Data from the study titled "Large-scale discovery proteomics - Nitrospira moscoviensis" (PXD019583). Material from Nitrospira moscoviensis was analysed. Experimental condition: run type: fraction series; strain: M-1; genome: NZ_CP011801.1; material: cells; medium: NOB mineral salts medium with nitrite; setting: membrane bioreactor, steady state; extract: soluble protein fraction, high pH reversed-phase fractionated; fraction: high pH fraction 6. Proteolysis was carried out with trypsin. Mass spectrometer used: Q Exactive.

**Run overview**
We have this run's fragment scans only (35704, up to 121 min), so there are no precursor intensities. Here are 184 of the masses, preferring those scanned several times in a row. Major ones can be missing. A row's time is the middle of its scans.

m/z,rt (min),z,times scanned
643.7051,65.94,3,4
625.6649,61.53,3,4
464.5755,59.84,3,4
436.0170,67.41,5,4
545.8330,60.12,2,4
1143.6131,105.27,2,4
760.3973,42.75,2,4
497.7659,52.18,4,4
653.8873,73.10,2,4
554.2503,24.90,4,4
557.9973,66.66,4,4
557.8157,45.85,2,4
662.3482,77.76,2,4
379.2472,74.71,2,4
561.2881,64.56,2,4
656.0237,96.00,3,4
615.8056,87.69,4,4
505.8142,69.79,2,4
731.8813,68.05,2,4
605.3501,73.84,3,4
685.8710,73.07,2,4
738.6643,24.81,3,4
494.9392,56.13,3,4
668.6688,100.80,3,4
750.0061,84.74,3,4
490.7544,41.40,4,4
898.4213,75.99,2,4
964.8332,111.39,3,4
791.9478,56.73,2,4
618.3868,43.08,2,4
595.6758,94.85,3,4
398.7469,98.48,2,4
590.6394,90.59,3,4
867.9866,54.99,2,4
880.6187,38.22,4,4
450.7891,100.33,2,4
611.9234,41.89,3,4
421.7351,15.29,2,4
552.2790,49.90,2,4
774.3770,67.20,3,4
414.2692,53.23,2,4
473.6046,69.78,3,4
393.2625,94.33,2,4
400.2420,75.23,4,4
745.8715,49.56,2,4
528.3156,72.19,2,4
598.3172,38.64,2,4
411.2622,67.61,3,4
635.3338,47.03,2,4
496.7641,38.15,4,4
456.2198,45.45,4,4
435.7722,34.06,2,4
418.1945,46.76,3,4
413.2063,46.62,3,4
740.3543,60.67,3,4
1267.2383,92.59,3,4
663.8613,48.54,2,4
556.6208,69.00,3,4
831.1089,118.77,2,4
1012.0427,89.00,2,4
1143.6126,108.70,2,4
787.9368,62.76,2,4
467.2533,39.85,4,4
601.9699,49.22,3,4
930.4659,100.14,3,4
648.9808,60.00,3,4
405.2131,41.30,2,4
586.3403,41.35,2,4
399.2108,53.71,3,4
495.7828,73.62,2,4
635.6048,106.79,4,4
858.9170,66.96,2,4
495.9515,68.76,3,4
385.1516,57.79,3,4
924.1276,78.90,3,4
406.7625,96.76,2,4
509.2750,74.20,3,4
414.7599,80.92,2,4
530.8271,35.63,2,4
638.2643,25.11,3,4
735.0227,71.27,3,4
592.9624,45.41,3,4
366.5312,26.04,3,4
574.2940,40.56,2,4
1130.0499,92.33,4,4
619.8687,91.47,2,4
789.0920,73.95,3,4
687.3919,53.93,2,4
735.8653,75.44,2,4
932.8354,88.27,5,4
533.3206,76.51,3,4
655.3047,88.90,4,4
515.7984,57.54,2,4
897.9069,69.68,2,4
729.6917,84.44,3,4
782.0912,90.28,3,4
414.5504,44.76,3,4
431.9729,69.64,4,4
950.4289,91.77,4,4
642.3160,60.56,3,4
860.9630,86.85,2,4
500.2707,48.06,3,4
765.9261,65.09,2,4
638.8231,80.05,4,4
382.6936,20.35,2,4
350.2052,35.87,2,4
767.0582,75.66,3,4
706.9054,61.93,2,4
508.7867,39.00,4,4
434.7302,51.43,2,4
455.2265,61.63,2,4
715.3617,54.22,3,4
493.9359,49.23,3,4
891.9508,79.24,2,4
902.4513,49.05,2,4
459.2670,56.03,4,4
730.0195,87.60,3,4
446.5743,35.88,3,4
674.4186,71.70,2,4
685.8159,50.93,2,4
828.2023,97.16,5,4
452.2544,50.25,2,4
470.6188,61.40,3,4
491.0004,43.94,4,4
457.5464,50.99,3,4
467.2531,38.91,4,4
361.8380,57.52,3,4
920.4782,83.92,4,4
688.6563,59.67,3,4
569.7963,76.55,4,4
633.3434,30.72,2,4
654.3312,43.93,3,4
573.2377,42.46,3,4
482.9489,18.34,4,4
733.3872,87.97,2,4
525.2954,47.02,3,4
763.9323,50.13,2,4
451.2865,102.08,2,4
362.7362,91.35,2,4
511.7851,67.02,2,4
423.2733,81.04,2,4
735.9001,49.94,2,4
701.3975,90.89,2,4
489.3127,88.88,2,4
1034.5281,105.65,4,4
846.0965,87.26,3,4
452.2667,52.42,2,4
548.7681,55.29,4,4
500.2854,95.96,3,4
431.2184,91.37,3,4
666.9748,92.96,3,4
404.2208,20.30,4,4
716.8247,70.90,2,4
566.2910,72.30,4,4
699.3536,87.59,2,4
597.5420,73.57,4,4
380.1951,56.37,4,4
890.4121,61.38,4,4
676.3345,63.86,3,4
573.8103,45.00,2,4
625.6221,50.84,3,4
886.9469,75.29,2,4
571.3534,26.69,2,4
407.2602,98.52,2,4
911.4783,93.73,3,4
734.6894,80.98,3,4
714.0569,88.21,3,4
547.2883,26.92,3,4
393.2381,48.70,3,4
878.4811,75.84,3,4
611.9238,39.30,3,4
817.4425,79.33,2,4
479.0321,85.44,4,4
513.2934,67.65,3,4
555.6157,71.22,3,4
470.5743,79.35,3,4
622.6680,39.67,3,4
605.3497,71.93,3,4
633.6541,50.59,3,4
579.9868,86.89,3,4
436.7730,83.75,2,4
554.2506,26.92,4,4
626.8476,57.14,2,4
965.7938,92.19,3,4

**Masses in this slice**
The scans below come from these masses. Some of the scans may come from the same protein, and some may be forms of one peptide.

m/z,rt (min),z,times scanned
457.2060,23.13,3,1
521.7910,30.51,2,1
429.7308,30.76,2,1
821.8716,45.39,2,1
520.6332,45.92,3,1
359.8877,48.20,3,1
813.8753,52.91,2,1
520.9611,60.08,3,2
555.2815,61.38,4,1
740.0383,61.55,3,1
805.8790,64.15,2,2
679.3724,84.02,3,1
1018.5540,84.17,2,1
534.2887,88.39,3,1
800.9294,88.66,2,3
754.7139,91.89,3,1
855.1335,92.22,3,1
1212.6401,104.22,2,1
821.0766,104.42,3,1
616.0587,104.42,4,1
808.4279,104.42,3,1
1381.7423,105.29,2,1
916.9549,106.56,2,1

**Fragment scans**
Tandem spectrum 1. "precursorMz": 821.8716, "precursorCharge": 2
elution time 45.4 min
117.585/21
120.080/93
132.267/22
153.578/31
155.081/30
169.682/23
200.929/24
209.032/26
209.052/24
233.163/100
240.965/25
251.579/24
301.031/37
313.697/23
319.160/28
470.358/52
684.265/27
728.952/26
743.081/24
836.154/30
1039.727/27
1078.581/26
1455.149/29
ID: FIGPTSENIAM[Oxidation]M[Oxidation]GDK (prob. 60%); alternatively other (prob. 40%)
From: Biotin carboxylase (accC, A0A0K2GCB2), if the peptide is right
Labelled peaks: immonium F = 120.080, a2 = 233.163, y3 = 319.160, y6 = 684.265

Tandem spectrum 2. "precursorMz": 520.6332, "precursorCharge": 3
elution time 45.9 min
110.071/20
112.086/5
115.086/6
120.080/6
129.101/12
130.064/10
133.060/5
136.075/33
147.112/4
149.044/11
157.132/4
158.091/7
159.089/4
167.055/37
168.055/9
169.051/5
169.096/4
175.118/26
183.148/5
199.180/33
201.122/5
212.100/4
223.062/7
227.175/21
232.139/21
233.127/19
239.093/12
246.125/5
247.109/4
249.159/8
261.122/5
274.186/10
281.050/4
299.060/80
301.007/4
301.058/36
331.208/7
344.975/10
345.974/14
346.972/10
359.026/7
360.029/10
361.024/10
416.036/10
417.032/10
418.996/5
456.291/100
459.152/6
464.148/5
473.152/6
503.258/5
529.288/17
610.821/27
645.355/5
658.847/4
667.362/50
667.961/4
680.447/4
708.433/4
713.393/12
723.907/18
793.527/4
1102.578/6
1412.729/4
ID: ILLYTSRPIAAEGR (prob. 99%)
From: Ribosomal RNA small subunit methyltransferase G (rsmG, A0A0K2G6Z8)
Labelled peaks: immonium R-NH3 = 112.086, immonium Y = 136.075, y1-NH3 = 158.091, y1 = 175.118, a2 = 199.180, b2 = 227.175, y2 = 232.139, y5 = 503.258, y10(2+) = 529.288, y11(2+) = 610.821, y12-NH3(2+) = 658.847, y12(2+) = 667.362, y7 = 713.393, y13(2+) = 723.907

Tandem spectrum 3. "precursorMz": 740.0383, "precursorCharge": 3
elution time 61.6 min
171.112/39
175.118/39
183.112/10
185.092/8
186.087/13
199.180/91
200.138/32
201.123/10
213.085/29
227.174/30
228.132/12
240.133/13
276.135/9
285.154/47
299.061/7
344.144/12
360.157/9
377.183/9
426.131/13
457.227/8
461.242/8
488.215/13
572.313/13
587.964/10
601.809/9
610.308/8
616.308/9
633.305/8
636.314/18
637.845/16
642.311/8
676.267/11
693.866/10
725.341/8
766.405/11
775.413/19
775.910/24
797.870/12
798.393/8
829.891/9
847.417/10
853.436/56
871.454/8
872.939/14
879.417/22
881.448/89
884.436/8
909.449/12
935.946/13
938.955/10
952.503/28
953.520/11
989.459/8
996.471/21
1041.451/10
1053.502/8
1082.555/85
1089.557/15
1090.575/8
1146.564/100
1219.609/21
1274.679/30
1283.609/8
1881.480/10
ID: ILDDPDFQKGHVSTTFLER (prob. 99%)
From: Biotin carboxylase (accC, A0A0K2GCB2)
Labelled peaks: y1 = 175.118, a2 = 199.180, b2 = 227.174, internal LDD = 344.144, b4 = 457.227, internal PDFQ = 488.215, internal PDFQK = 616.308, y11(2+) = 637.845, y6 = 766.405, y13(2+) = 775.413, y13(2+) M+1 = 775.910, y7 = 853.436, y15-NH3(2+) = 872.939, y15(2+) = 881.448, y16(2+) = 938.955, y8 = 952.503, y17(2+) = 996.471, y9 = 1089.557, y11 = 1274.679

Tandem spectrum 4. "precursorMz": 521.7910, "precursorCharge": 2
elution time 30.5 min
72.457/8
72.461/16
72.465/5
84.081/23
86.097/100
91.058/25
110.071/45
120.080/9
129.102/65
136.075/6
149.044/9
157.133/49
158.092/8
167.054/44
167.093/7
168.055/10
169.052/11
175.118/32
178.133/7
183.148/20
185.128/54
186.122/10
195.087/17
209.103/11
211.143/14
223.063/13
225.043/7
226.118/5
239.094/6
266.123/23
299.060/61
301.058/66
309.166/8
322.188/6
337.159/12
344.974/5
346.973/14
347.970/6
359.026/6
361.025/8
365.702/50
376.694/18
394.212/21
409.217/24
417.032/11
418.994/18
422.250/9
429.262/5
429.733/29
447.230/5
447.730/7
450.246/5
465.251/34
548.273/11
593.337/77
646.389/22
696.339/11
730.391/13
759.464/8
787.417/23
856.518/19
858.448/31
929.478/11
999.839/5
ID: LAAGHALSFR (prob. 99%)
From: Biotin carboxylase (accC, A0A0K2GCB2)
Labelled peaks: immonium L/I = 86.097, immonium H = 110.071, immonium F = 120.080, a2 = 157.133, y1-NH3 = 158.092, internal GH-CO = 167.093, y1 = 175.118, b2 = 185.128, internal GH = 195.087, internal HA = 209.103, internal AGH = 266.123, y2 = 322.188, internal AAGH = 337.159, y6(2+) = 365.702, y7(2+) = 394.212, y3 = 409.217, a5 = 422.250, y8(2+) = 429.733, b5 = 450.246, y9(2+) = 465.251, y5 = 593.337, y6 = 730.391, y7 = 787.417, y8 = 858.448, y9 = 929.478

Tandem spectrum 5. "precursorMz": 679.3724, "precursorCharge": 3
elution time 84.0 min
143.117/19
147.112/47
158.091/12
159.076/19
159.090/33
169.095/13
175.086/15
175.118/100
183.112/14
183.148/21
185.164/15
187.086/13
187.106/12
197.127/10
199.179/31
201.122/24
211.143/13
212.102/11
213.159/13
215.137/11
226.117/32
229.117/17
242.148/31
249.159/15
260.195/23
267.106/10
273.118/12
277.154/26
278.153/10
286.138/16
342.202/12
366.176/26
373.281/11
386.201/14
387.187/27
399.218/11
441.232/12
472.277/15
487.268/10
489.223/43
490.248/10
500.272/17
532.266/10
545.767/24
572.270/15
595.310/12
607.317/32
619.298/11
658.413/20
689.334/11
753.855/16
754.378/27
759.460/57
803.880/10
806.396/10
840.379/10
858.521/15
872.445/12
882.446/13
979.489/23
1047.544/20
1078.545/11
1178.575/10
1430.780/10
ID: IQVEHPITEMVTGIDLIK (prob. 99%)
From: Biotin carboxylase (accC, A0A0K2GCB2)
Labelled peaks: y1 = 147.112, b2 = 242.148, y2 = 260.195, internal GID = 286.138, internal IDL = 342.202, internal VEH = 366.176, y3 = 373.281, internal TGID = 387.187, internal GIDL = 399.218, internal PITE = 441.232, internal PITEM = 572.270, b5 = 607.317, y6 = 658.413, y7 = 759.460, y8 = 858.521, b9 = 1047.544, b10 = 1178.575

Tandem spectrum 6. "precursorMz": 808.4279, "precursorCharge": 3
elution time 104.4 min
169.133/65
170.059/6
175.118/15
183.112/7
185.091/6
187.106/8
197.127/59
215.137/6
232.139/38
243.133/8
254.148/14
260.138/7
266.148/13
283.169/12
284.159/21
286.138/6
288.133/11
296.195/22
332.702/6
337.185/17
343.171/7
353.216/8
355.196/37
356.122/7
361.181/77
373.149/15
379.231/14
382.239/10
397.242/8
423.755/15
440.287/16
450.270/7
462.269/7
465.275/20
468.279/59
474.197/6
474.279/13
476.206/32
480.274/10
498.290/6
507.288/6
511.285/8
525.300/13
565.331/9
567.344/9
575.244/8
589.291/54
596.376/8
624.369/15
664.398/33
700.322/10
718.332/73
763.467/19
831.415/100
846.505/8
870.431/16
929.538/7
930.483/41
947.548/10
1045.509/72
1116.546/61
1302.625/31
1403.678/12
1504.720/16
ID: GVPVSALPVVTTWADVIELDEGR (prob. 99%)
From: DUF5069 domain-containing protein (NITMOv2_3723, A0A0K2GGM7)
Labelled peaks: internal VP-CO = 169.133, y1 = 175.118, internal VS = 187.106, internal VP = 197.127, internal IE-CO = 215.137, y2 = 232.139, internal IE = 243.133, b3 = 254.148, internal TW-CO = 260.138, internal PVS-H2O = 266.148, internal PVS = 284.159, internal ADV = 286.138, internal TW = 288.133, internal VPV = 296.195, y3-H2O = 343.171, b4 = 353.216, internal PVSA = 355.196, y3 = 361.181, internal WAD = 373.149, internal PVVT = 397.242, internal PVSAL = 468.279, internal TWAD = 474.197, y4 = 476.206, internal PVVTT = 498.290, b6 = 511.285, internal PVSALP = 565.331, y5 = 589.291, a7 = 596.376, b7 = 624.369, y6-H2O = 700.322, y6 = 718.332, y7 = 831.415, y8 = 930.483, y9 = 1045.509, y10 = 1116.546, y11 = 1302.625, y12 = 1403.678, y13 = 1504.720

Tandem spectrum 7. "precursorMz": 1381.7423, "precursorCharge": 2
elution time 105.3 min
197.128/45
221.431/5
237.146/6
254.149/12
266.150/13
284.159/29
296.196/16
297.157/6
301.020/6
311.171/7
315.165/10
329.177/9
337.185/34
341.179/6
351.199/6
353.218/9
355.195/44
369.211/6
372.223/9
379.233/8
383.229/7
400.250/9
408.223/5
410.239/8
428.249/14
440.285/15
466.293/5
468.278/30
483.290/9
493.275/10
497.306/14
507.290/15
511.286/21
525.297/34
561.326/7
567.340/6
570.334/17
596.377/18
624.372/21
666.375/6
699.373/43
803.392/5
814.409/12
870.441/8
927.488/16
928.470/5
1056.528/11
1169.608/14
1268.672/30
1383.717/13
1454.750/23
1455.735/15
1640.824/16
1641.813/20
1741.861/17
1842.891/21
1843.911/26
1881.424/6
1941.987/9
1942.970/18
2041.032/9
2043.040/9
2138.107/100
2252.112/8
ID: GVPVSALPVVTTWADVIELDEGRLQP via the M+1 peak (prob. 99%)
From: DUF5069 domain-containing protein (NITMOv2_3723, A0A0K2GGM7)
Labelled peaks: internal VP = 197.128, b3 = 254.149, internal PVS-H2O = 266.150, internal PVS = 284.159, internal VPV = 296.196, b4 = 353.218, internal PVSA = 355.195, internal SALP = 369.211, internal VPVS = 383.229, internal PVSAL = 468.278, a6 = 483.290, b6-H2O = 493.275, b6 = 511.286, y5 = 570.334, a7 = 596.377, b7 = 624.372, y6 = 699.373, y7 = 814.409, y8 = 927.488, y9 = 1056.528, y10 = 1169.608, y11 = 1268.672, y12 = 1383.717, y13 = 1454.750, y14 = 1640.824, y14 M+1 = 1641.813, y15 = 1741.861, y16 = 1842.891, y17 = 1941.987, y18 = 2041.032, y19 = 2138.107

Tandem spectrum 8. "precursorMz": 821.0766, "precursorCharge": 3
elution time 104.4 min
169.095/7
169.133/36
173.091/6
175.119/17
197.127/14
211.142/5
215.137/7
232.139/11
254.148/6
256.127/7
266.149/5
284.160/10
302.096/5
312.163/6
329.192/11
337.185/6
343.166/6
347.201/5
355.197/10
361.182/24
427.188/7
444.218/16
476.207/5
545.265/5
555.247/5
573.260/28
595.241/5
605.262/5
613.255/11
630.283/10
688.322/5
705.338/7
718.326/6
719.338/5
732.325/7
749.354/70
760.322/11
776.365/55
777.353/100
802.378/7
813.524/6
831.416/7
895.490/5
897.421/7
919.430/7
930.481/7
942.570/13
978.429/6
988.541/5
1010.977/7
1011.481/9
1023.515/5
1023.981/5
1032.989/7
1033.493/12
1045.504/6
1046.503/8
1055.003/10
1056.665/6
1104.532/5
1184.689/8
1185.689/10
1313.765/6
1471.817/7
Against scan 6, the neutral mass is about 37.95 Da heavier. Recurring here: scan 6's b3, y1, y2, y3, y4, y6, y7 and y8.
ID: GVPVSALPVVTTWADVIELDEGR and a calcium ion in place of two protons (+37.947 Da), position not fixed by the fragments (prob. 90%)
From: DUF5069 domain-containing protein (NITMOv2_3723, A0A0K2GGM7)
Labelled peaks: y1 = 175.119, y2 = 232.139, b3 = 254.148, y3-H2O = 343.166, y3 = 361.182, y4 = 476.207, y6 = 718.326, y7 = 831.416, y16(2+) = 919.430, y8 = 930.481, y18(2+) = 1011.481, y19-NH3(2+) = 1046.503, y19(2+) = 1055.003, y20(2+) = 1104.532

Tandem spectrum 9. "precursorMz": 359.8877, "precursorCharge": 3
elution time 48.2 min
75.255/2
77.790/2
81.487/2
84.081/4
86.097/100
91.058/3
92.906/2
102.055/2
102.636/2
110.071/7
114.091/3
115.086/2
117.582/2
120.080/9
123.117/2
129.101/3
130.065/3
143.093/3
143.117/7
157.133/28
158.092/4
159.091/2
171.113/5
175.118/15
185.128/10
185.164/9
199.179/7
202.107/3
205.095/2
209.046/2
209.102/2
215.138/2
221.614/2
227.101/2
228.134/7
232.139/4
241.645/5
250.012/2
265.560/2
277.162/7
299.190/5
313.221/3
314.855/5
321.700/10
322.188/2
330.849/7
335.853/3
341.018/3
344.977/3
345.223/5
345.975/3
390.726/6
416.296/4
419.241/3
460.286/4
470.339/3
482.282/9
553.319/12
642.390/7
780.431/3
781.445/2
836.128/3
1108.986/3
ID: ALLGGIAHLGR (prob. 99%)
From: DUF5069 domain-containing protein (NITMOv2_3723, A0A0K2GGM7)
Labelled peaks: immonium L/I = 86.097, immonium H = 110.071, internal LG-CO = 143.117, a2 = 157.133, y1-NH3 = 158.092, internal LG = 171.113, y1 = 175.118, b2 = 185.128, internal AH = 209.102, internal LGG = 228.134, y2 = 232.139, y4(2+) = 241.645, y5(2+) = 277.162, internal IAH = 322.188, y3 = 345.223, y8(2+) = 390.726, y4 = 482.282, y5 = 553.319

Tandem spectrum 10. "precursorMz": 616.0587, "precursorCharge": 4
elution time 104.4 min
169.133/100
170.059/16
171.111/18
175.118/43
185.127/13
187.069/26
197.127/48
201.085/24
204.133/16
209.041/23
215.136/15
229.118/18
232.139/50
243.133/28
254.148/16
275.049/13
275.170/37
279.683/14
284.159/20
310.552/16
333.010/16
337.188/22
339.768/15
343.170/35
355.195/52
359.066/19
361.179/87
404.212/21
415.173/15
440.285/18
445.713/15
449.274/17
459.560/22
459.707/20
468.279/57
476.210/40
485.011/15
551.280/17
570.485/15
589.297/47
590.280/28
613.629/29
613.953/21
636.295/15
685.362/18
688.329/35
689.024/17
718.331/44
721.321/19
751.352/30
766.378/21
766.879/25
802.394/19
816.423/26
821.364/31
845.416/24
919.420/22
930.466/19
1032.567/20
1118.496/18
ID: GVPVSALPVVTTWADVIELDEGR, carrying a calcium ion in place of two protons (+37.947 Da) at an undetermined site (prob. 40%); alternatively other (prob. 60%)
From: DUF5069 domain-containing protein (NITMOv2_3723, A0A0K2GGM7), if the peptide is right
Labelled peaks: y1 = 175.118, y2 = 232.139, b3 = 254.148, internal PVS = 284.159, y3-H2O = 343.170, internal PVSA = 355.195, y3 = 361.179, internal PVSAL = 468.279, y4 = 476.210, y5 = 589.297, y6 = 718.331, y12(2+) = 721.321, y14(2+) = 821.364, y16(2+) = 919.420, y8 = 930.466

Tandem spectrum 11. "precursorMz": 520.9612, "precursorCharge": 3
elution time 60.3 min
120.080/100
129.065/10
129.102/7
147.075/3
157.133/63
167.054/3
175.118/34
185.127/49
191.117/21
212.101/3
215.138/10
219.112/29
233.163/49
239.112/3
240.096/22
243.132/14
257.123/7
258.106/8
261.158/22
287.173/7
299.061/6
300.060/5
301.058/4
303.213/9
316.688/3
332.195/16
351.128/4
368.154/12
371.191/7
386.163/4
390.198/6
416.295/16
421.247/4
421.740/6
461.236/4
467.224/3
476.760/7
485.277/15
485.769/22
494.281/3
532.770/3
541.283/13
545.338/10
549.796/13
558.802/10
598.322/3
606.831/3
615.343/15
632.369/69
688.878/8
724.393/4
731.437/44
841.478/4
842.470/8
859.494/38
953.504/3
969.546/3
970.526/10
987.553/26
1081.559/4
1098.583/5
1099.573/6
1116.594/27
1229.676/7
ID: IAFLEQQVSELKR (prob. 99%)
From: Putative Cell division protein DivIVA (NITMOv2_0633, A0A0K2G888)
Labelled peaks: immonium F = 120.080, a2 = 157.133, y1 = 175.118, b2 = 185.127, internal AF-CO = 191.117, internal LE-CO = 215.138, internal AF = 219.112, internal FL-CO = 233.163, internal EQ-H2O = 240.096, internal LE = 243.132, internal QQ = 257.123, internal EQ = 258.106, internal FL = 261.158, y2 = 303.213, y5(2+) = 316.688, b3 = 332.195, internal EQQ-H2O = 368.154, internal LEQ = 371.191, internal EQQ = 386.163, internal FLE = 390.198, y3 = 416.295, y7-H2O(2+) = 421.247, y7-NH3(2+) = 421.740, internal AFLE = 461.236, y8-H2O(2+) = 485.277, y8-NH3(2+) = 485.769, y8(2+) = 494.281, y4 = 545.338, y9-H2O(2+) = 549.796, y9(2+) = 558.802, y10-NH3(2+) = 606.831, y10(2+) = 615.343, y5 = 632.369, y11(2+) = 688.878, y12(2+) = 724.393, y6 = 731.437, y7-H2O = 841.478, y7-NH3 = 842.470, y7 = 859.494, y8-H2O = 969.546, y8-NH3 = 970.526, y8 = 987.553, y9-H2O = 1098.583, y9-NH3 = 1099.573, y9 = 1116.594, y10 = 1229.676

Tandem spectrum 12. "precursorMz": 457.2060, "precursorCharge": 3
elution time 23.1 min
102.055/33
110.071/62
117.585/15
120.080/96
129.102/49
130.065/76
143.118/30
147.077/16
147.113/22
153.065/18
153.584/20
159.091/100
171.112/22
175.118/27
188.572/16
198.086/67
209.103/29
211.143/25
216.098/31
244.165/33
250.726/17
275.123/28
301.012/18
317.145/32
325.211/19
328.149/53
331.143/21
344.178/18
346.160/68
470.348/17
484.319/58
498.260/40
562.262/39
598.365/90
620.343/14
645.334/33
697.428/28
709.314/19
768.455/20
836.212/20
ID: AHHWEFGNM[Oxidation]PK (prob. 99%)
From: Putative Cytochrome c (NITMOv2_1146, A0A0K2GAE6)
Labelled peaks: immonium E = 102.055, immonium H = 110.071, immonium F = 120.080, y1-H2O = 129.102, y1 = 147.113, immonium W = 159.091, b2 = 209.103, y2 = 244.165, b3-H2O = 328.149, b5(2+) = 331.143, b3 = 346.160, y5 = 562.262, y6-CH4SO = 645.334
Probable co-eluting peptide: GSAVNPVLR, charge 2, m/z 456.76; its peaks: y1 = 175.118, b3 = 216.098, y4 = 484.319, y5 = 598.365, y6 = 697.428

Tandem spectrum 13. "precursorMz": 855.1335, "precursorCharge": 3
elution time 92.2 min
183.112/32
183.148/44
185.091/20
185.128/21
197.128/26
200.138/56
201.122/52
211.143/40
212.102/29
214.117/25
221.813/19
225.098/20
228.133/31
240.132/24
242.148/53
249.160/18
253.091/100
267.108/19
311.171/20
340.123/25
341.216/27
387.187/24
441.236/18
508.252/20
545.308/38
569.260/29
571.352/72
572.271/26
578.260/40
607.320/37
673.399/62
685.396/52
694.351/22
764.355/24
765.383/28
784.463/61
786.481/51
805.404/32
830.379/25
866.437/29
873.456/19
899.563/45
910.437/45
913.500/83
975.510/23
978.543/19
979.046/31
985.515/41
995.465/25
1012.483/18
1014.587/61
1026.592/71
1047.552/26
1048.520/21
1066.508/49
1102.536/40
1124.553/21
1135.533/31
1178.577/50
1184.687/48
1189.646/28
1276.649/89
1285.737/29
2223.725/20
ID: IQVEHPITEMVTGIDLIKEQIR via the M+1 peak (prob. 99%)
From: Biotin carboxylase (accC, A0A0K2GCB2)
Labelled peaks: b2 = 242.148, b3 = 341.216, internal TGID = 387.187, internal PITE = 441.236, y4 = 545.308, internal PITEM = 572.271, b5 = 607.320, y5 = 673.399, y6 = 786.481, y7 = 899.563, y17(2+) = 978.543, y17(2+) M+1 = 979.046, y8 = 1014.587, b9 = 1047.552, b10 = 1178.577, y10 = 1184.687, y11 = 1285.737

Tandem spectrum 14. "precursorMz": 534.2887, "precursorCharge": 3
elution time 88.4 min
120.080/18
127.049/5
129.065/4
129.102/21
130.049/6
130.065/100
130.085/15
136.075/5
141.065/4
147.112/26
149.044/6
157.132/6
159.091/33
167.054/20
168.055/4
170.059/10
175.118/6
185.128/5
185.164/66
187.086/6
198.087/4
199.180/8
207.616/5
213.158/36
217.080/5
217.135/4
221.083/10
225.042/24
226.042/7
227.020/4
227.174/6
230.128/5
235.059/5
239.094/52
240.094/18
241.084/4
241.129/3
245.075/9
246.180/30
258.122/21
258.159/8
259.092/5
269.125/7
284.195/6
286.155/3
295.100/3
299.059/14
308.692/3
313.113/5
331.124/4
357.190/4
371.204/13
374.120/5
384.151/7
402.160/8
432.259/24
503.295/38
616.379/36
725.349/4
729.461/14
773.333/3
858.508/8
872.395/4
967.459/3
ID: VLAGGTDEELLAWVK (prob. 99%)
From: DUF5069 domain-containing protein (NITMOv2_3723, A0A0K2GGM7)
Labelled peaks: internal AG = 129.065, y1-H2O = 129.102, y1-NH3 = 130.085, y1 = 147.112, internal LA-CO = 157.132, immonium W = 159.091, internal LA = 185.128, a2 = 185.164, internal LL-CO = 199.180, b2 = 213.158, internal TD = 217.080, internal LL = 227.174, internal AW-CO = 230.128, internal DE = 245.075, y2 = 246.180, internal AW = 258.122, internal WV-CO = 258.159, internal EE = 259.092, b3 = 284.195, internal WV = 286.155, y5(2+) = 308.692, internal GGTD = 331.124, internal AWV = 357.190, internal LAW = 371.204, internal DEE = 374.120, y3 = 432.259, y4 = 503.295, y5 = 616.379, b8-H2O = 725.349, y6 = 729.461, y7 = 858.508, b9 = 872.395, b10-H2O = 967.459

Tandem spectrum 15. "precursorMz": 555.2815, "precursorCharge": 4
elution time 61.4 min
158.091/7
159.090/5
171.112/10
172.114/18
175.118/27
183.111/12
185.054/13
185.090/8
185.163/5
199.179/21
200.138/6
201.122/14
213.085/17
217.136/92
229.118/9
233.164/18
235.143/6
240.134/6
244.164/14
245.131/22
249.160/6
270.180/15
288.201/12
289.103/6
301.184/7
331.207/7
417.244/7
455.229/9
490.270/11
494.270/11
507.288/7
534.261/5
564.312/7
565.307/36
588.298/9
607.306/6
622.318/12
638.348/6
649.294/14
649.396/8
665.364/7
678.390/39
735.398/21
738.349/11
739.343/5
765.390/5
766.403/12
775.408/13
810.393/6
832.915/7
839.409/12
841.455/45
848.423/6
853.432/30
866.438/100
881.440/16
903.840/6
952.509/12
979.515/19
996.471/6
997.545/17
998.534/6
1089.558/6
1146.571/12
Same neutral mass as scan 3, at another charge and at about the same time. Shared peaks include scan 3's y1, y6, y7, y8, y9, y13(2+), y15(2+) and y17(2+).
ID: ILDDPDFQKGHVSTTFLER (prob. 99%)
From: Biotin carboxylase (accC, A0A0K2GCB2)
Labelled peaks: y1-NH3 = 158.091, y1 = 175.118, a2 = 199.179, y3 = 417.244, y4 = 564.312, y5 = 665.364, y6 = 766.403, y13(2+) = 775.408, y14(2+) = 832.915, y7 = 853.432, y15(2+) = 881.440, y8 = 952.509, y17(2+) = 996.471, y9 = 1089.558, y10 = 1146.571
Probable co-eluting peptide: LGVYLAYGVR, charge 2, m/z 555.82; its peaks: b2 = 171.112, b3 = 270.180, y3 = 331.207, y4 = 494.270, y5 = 565.307, y6 = 678.390, y7 = 841.455, y9 = 997.545

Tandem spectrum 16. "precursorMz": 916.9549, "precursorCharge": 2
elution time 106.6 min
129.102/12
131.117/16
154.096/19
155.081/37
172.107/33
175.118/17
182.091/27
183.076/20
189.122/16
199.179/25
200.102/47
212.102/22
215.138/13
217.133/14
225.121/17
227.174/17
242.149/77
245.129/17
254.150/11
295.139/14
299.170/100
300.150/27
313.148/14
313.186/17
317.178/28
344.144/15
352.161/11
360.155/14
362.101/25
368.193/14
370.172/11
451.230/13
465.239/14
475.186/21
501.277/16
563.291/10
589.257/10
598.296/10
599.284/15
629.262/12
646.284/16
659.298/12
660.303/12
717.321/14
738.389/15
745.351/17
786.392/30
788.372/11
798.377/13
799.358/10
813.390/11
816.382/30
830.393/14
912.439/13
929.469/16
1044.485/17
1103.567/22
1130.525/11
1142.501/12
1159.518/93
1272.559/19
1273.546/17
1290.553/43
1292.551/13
ID: VGPNTFEALDDMLIQAV (prob. 99%)
From: HTH HARE-type domain-containing protein (NITMOv2_0042, A0A0K2G697)
Labelled peaks: a2 = 129.102, y2 = 189.122, b3 = 254.150, internal PNT-H2O = 295.139, y3-H2O = 299.170, y3-NH3 = 300.150, internal PNT = 313.148, internal IQA = 313.186, y3 = 317.178, internal LDD = 344.144, internal DML = 360.155, internal DDM = 362.101, b4 = 368.193, internal GPNT = 370.172, b5-H2O = 451.230, internal LDDM = 475.186, internal PNTFE = 589.257, b6-H2O = 598.296, b6-NH3 = 599.284, b7 = 745.351, b8-H2O = 798.377, b8-NH3 = 799.358, b8 = 816.382, b9-NH3 = 912.439, b9 = 929.469, b10 = 1044.485, b11-NH3 = 1142.501, b11 = 1159.518, b12-H2O = 1272.559, b12-NH3 = 1273.546, b12 = 1290.553

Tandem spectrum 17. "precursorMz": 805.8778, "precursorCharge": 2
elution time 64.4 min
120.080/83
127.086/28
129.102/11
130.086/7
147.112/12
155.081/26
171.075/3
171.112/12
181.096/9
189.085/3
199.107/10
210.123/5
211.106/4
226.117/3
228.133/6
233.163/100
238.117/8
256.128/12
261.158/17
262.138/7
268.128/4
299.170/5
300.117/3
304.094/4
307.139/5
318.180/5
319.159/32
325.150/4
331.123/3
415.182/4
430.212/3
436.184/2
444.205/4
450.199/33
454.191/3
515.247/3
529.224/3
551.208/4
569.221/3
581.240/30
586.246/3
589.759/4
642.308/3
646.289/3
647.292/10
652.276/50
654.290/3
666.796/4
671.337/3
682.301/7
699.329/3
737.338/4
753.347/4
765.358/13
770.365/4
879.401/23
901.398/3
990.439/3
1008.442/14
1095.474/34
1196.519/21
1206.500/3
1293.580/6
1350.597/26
ID: FIGPTSENIAMMGDK (prob. 99%)
From: Biotin carboxylase (accC, A0A0K2GCB2)
Labelled peaks: immonium F = 120.080, internal GP-CO = 127.086, y1-H2O = 129.102, y1-NH3 = 130.086, y1 = 147.112, internal GP = 155.081, internal TS-H2O = 171.075, internal IG = 171.112, internal PT-H2O = 181.096, internal TS = 189.085, internal PT = 199.107, internal NI = 228.133, a2 = 233.163, internal GPT-H2O = 238.117, internal GPT = 256.128, b2 = 261.158, y2 = 262.138, internal NIA = 299.170, internal MGD = 304.094, b3 = 318.180, y3 = 319.159, internal SEN = 331.123, internal PTSE = 415.182, internal NIAM = 430.212, internal SENI = 444.205, y4 = 450.199, internal PTSEN = 529.224, y5 = 581.240, y11-H2O(2+) = 589.759, internal PTSENI = 642.308, y12(2+) = 647.292, y6 = 652.276, y13-H2O(2+) = 666.796, y7 = 765.358, y8 = 879.401, y9-H2O = 990.439, y9 = 1008.442, y10 = 1095.474, y11 = 1196.519, y12 = 1293.580, y13 = 1350.597

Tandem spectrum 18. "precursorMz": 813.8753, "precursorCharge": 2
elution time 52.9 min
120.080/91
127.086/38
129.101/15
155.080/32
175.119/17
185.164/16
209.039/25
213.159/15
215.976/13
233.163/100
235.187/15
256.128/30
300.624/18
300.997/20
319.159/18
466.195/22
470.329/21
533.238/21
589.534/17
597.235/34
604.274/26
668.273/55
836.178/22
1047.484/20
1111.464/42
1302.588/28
Relative to scan 17, this peptide measures about 16.00 Da heavier. The peaks in common include that scan's y3. Shifted by that mass: scan 17's y4 to 466.195, y5 to 597.235, y6 to 668.273, y10 to 1111.464.
ID: FIGPTSENIAMM[Oxidation]GDK (prob. 85%); alternatively other (prob. 15%)
From: Biotin carboxylase (accC, A0A0K2GCB2)
Labelled peaks: immonium F = 120.080, internal GP-CO = 127.086, y1-H2O = 129.101, internal GP = 155.080, a2 = 233.163, internal GPT = 256.128, y3 = 319.159, y4 = 466.195, y5-CH4SO = 533.238, y5 = 597.235, y6-CH4SO = 604.274, y6 = 668.273, y10 = 1111.464, y13-CH4SO = 1302.588

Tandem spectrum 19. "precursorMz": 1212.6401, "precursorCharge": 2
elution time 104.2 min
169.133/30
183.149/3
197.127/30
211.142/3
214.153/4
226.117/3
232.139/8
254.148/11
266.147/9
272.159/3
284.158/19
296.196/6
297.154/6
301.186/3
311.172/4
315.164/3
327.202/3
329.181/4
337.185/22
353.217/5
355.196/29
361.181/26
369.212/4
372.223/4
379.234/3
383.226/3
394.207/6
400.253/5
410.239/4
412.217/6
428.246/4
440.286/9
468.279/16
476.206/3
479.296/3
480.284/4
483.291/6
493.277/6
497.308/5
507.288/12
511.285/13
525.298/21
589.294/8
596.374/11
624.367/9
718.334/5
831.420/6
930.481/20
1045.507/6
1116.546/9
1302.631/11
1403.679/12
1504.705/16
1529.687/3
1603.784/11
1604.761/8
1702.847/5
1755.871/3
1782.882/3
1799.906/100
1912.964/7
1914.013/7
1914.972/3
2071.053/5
ID: GVPVSALPVVTTWADVIELDEGR via the M+1 peak (prob. 99%)
From: DUF5069 domain-containing protein (NITMOv2_3723, A0A0K2GGM7)
Labelled peaks: internal VP-CO = 169.133, internal LP-CO = 183.149, internal VP = 197.127, internal LP = 211.142, y2 = 232.139, b3 = 254.148, internal PVS-H2O = 266.147, internal SAL = 272.159, internal PVS = 284.158, internal VPV = 296.196, b4 = 353.217, internal PVSA = 355.196, y3 = 361.181, internal SALP = 369.212, internal VPVS = 383.226, internal PVSAL = 468.279, y4 = 476.206, a6 = 483.291, b6-H2O = 493.277, b6 = 511.285, y5 = 589.294, a7 = 596.374, b7 = 624.367, y6 = 718.334, y7 = 831.420, y8 = 930.481, y9 = 1045.507, y10 = 1116.546, y11 = 1302.631, y12 = 1403.679, y13 = 1504.705, y14 = 1603.784, y15 = 1702.847, y16-NH3 = 1782.882, y16 = 1799.906, y17 = 1912.964, y19 = 2071.053

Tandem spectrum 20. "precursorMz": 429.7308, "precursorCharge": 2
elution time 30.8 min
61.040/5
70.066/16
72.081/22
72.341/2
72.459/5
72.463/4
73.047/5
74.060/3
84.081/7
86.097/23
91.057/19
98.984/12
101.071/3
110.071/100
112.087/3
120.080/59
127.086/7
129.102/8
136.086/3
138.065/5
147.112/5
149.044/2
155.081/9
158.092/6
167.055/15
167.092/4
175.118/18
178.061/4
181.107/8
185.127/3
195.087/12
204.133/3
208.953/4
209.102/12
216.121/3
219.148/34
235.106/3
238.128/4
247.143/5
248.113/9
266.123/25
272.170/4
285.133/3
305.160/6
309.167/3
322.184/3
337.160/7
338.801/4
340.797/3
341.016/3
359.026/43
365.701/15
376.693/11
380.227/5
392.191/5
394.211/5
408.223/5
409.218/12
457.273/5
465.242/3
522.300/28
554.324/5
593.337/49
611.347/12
Against scan 4, this peptide measures about 184.12 Da lighter. Recurring here: that scan's y1, y2, y3, y5, y6(2+) and y7(2+). Shifted by that mass: that scan's b5 to 266.123 (b3 here).
ID: AGHALSFR (prob. 99%)
From: Biotin carboxylase (accC, A0A0K2GCB2)
Labelled peaks: immonium L/I = 86.097, a2 = 101.071, immonium H = 110.071, immonium R-NH3 = 112.087, immonium F = 120.080, y1-NH3 = 158.092, internal GH-CO = 167.092, y1 = 175.118, internal HA-CO = 181.107, internal AL = 185.127, internal GH = 195.087, internal HA = 209.102, internal SF = 235.106, a3 = 238.128, b3-H2O = 248.113, b3 = 266.123, y2-NH3 = 305.160, a4 = 309.167, y2 = 322.184, b4 = 337.160, y6(2+) = 365.701, y3-NH3 = 392.191, y7(2+) = 394.211, y3 = 409.218, y4 = 522.300, y5 = 593.337

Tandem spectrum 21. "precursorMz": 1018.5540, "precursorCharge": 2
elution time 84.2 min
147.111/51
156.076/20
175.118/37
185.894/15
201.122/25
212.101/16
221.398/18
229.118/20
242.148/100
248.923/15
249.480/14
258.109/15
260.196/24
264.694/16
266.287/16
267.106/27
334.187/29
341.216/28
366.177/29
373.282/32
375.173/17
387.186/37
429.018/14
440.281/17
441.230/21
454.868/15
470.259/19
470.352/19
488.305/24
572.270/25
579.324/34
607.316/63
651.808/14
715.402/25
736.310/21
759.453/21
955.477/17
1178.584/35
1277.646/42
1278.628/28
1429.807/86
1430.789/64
The same neutral mass as scan 5, at another charge and at about the same time. The peaks in common include that scan's b2, b5, b10, y1, y2, y3 and y7.
ID: IQVEHPITEMVTGIDLIK (prob. 99%)
From: Biotin carboxylase (accC, A0A0K2GCB2)
Labelled peaks: y1 = 147.111, internal VT = 201.122, internal VE = 229.118, b2 = 242.148, y2 = 260.196, internal EH = 267.106, b3 = 341.216, internal VEH = 366.177, y3 = 373.282, internal TGID = 387.186, internal PITE = 441.230, b4 = 470.259, y4 = 488.305, internal PITEM = 572.270, a5 = 579.324, b5 = 607.316, y13(2+) = 715.402, y7 = 759.453, b10 = 1178.584, b11 = 1277.646, y13 = 1429.807

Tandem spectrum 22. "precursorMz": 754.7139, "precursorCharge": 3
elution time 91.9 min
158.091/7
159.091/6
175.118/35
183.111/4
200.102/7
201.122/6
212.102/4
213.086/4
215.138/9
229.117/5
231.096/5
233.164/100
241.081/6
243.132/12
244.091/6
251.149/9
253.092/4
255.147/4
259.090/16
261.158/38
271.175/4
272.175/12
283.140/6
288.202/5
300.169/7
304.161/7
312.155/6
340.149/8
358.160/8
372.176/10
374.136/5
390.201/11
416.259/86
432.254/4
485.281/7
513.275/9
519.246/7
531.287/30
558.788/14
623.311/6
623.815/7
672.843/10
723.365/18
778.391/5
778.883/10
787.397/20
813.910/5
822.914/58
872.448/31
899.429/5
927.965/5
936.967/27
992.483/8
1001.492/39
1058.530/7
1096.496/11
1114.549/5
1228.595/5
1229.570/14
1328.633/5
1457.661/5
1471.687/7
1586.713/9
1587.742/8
ID: FLEEVAQTVESLNRDN[Deamidated]GALR (prob. 99%)
From: Putative Cell division protein DivIVA (NITMOv2_0633, A0A0K2G888)
Labelled peaks: y1-NH3 = 158.091, y1 = 175.118, internal TV-H2O = 183.111, internal AQ = 200.102, internal TV = 201.122, internal LE-CO = 215.138, internal EV = 229.117, internal EE-CO = 231.096, a2 = 233.164, internal EE-H2O = 241.081, internal LE = 243.132, internal N[Deamidated]GA = 244.091, internal EE = 259.090, b2 = 261.158, y2-NH3 = 271.175, y2 = 288.202, internal EEV-H2O = 340.149, internal EEV = 358.160, internal LEE = 372.176, b3 = 390.201, y4 = 416.259, b4 = 519.246, y5 = 531.287, y10(2+) = 558.788, y11(2+) = 623.311, y11(2+) M+1 = 623.815, y12(2+) = 672.843, y13(2+) = 723.365, y14-H2O(2+) = 778.391, y14-NH3(2+) = 778.883, y14(2+) = 787.397, y15-H2O(2+) = 813.910, y15(2+) = 822.914, y16(2+) = 872.448, y8-NH3 = 899.429, y17-H2O(2+) = 927.965, y17(2+) = 936.967, y18-H2O(2+) = 992.483, y18(2+) = 1001.492, y11-NH3 = 1228.595

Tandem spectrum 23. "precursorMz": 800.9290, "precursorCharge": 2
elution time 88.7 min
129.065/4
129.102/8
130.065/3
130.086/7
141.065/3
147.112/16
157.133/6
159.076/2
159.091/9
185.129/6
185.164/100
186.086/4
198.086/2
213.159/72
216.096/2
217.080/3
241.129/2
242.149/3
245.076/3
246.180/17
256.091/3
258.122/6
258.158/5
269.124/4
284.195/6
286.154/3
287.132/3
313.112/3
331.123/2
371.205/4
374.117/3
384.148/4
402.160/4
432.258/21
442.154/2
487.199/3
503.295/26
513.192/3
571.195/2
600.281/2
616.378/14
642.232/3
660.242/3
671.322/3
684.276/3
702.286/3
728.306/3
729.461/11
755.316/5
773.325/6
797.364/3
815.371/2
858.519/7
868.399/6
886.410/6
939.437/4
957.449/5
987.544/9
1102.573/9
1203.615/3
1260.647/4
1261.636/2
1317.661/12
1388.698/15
The same neutral mass as scan 14, in a different charge state and at about the same time. Recurring here: that scan's b2, b3, y1, y2, y3, y4, y5 and y6.
ID: VLAGGTDEELLAWVK (prob. 99%)
From: DUF5069 domain-containing protein (NITMOv2_3723, A0A0K2GGM7)
Labelled peaks: internal AG = 129.065, y1-H2O = 129.102, y1-NH3 = 130.086, internal GT-H2O = 141.065, y1 = 147.112, internal LA-CO = 157.133, internal GT = 159.076, immonium W = 159.091, internal LA = 185.129, a2 = 185.164, internal AGG = 186.086, internal GGT-H2O = 198.086, b2 = 213.159, internal GGT = 216.096, internal TD = 217.080, internal LAG = 242.149, internal DE = 245.076, y2 = 246.180, internal AW = 258.122, internal WV-CO = 258.158, b3 = 284.195, internal WV = 286.154, internal AGGT = 287.132, internal GGTD = 331.123, internal LAW = 371.205, internal DEE = 374.117, y3 = 432.258, internal DEEL = 487.199, y4 = 503.295, y5 = 616.378, y6 = 729.461, y8 = 987.544, y9 = 1102.573, y10 = 1203.615, y11 = 1260.647, y12 = 1317.661, y13 = 1388.698

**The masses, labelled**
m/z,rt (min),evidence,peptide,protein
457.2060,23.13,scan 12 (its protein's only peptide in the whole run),AHHWEFGNM[Oxidation]PK,Putative Cytochrome c (A0A0K2GAE6) (rests on one peptide)
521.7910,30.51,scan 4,LAAGHALSFR,accC
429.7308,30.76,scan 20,AGHALSFR,accC
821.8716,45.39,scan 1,FIGPTSENIAM[Oxidation]M[Oxidation]GDK (uncertain),"accC, if the peptide is right"
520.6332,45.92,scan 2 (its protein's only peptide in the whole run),ILLYTSRPIAAEGR,rsmG (rests on one peptide)
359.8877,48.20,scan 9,ALLGGIAHLGR,DUF5069 domain-containing protein (A0A0K2GGM7)
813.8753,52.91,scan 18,FIGPTSENIAMM[Oxidation]GDK,accC
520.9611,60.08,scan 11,IAFLEQQVSELKR,Putative Cell division protein DivIVA (A0A0K2G888)
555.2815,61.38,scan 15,ILDDPDFQKGHVSTTFLER,accC
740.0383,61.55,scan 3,ILDDPDFQKGHVSTTFLER,accC
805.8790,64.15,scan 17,FIGPTSENIAMMGDK,accC
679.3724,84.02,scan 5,IQVEHPITEMVTGIDLIK,accC
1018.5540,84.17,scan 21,IQVEHPITEMVTGIDLIK,accC
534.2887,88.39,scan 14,VLAGGTDEELLAWVK,DUF5069 domain-containing protein (A0A0K2GGM7)
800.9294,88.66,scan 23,VLAGGTDEELLAWVK,DUF5069 domain-containing protein (A0A0K2GGM7)
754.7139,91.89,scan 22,FLEEVAQTVESLNRDN[Deamidated]GALR,Putative Cell division protein DivIVA (A0A0K2G888)
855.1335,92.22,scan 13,IQVEHPITEMVTGIDLIKEQIR via the M+1 peak,accC
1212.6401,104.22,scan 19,GVPVSALPVVTTWADVIELDEGR via the M+1 peak,DUF5069 domain-containing protein (A0A0K2GGM7)
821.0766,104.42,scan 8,"GVPVSALPVVTTWADVIELDEGR, carrying a calcium ion in place of two protons (+37.947 Da) at an undetermined site",DUF5069 domain-containing protein (A0A0K2GGM7)
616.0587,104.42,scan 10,"GVPVSALPVVTTWADVIELDEGR and a calcium ion in place of two protons (+37.947 Da), position not fixed by the fragments (only a guess)","DUF5069 domain-containing protein (A0A0K2GGM7), if the peptide is right"
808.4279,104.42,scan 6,GVPVSALPVVTTWADVIELDEGR,DUF5069 domain-containing protein (A0A0K2GGM7)
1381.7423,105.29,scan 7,GVPVSALPVVTTWADVIELDEGRLQP via the M+1 peak,DUF5069 domain-containing protein (A0A0K2GGM7)
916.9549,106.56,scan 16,VGPNTFEALDDMLIQAV,HTH HARE-type domain-containing protein (A0A0K2G697)

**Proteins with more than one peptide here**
- Scans 3, 4, 5, 13, 15, 17, 18, 20 and 21: 6 peptides of Biotin carboxylase (accC, A0A0K2GCB2). These scans cover residues 102-116, 293-324 and 424-442 of its 446 residues. Scan 1 may belong here too.
- Scans 6, 7, 8, 9, 14, 19 and 23: 4 peptides of DUF5069 domain-containing protein (NITMOv2_3723, A0A0K2GGM7). These scans cover residues 11-21, 63-77 and 121-146 of its 146 residues. Scan 10 may belong here too.
- Scans 11 and 22: 2 peptides of Putative Cell division protein DivIVA (NITMOv2_0633, A0A0K2G888). These scans cover residues 32-51 and 54-66 of its 174 residues.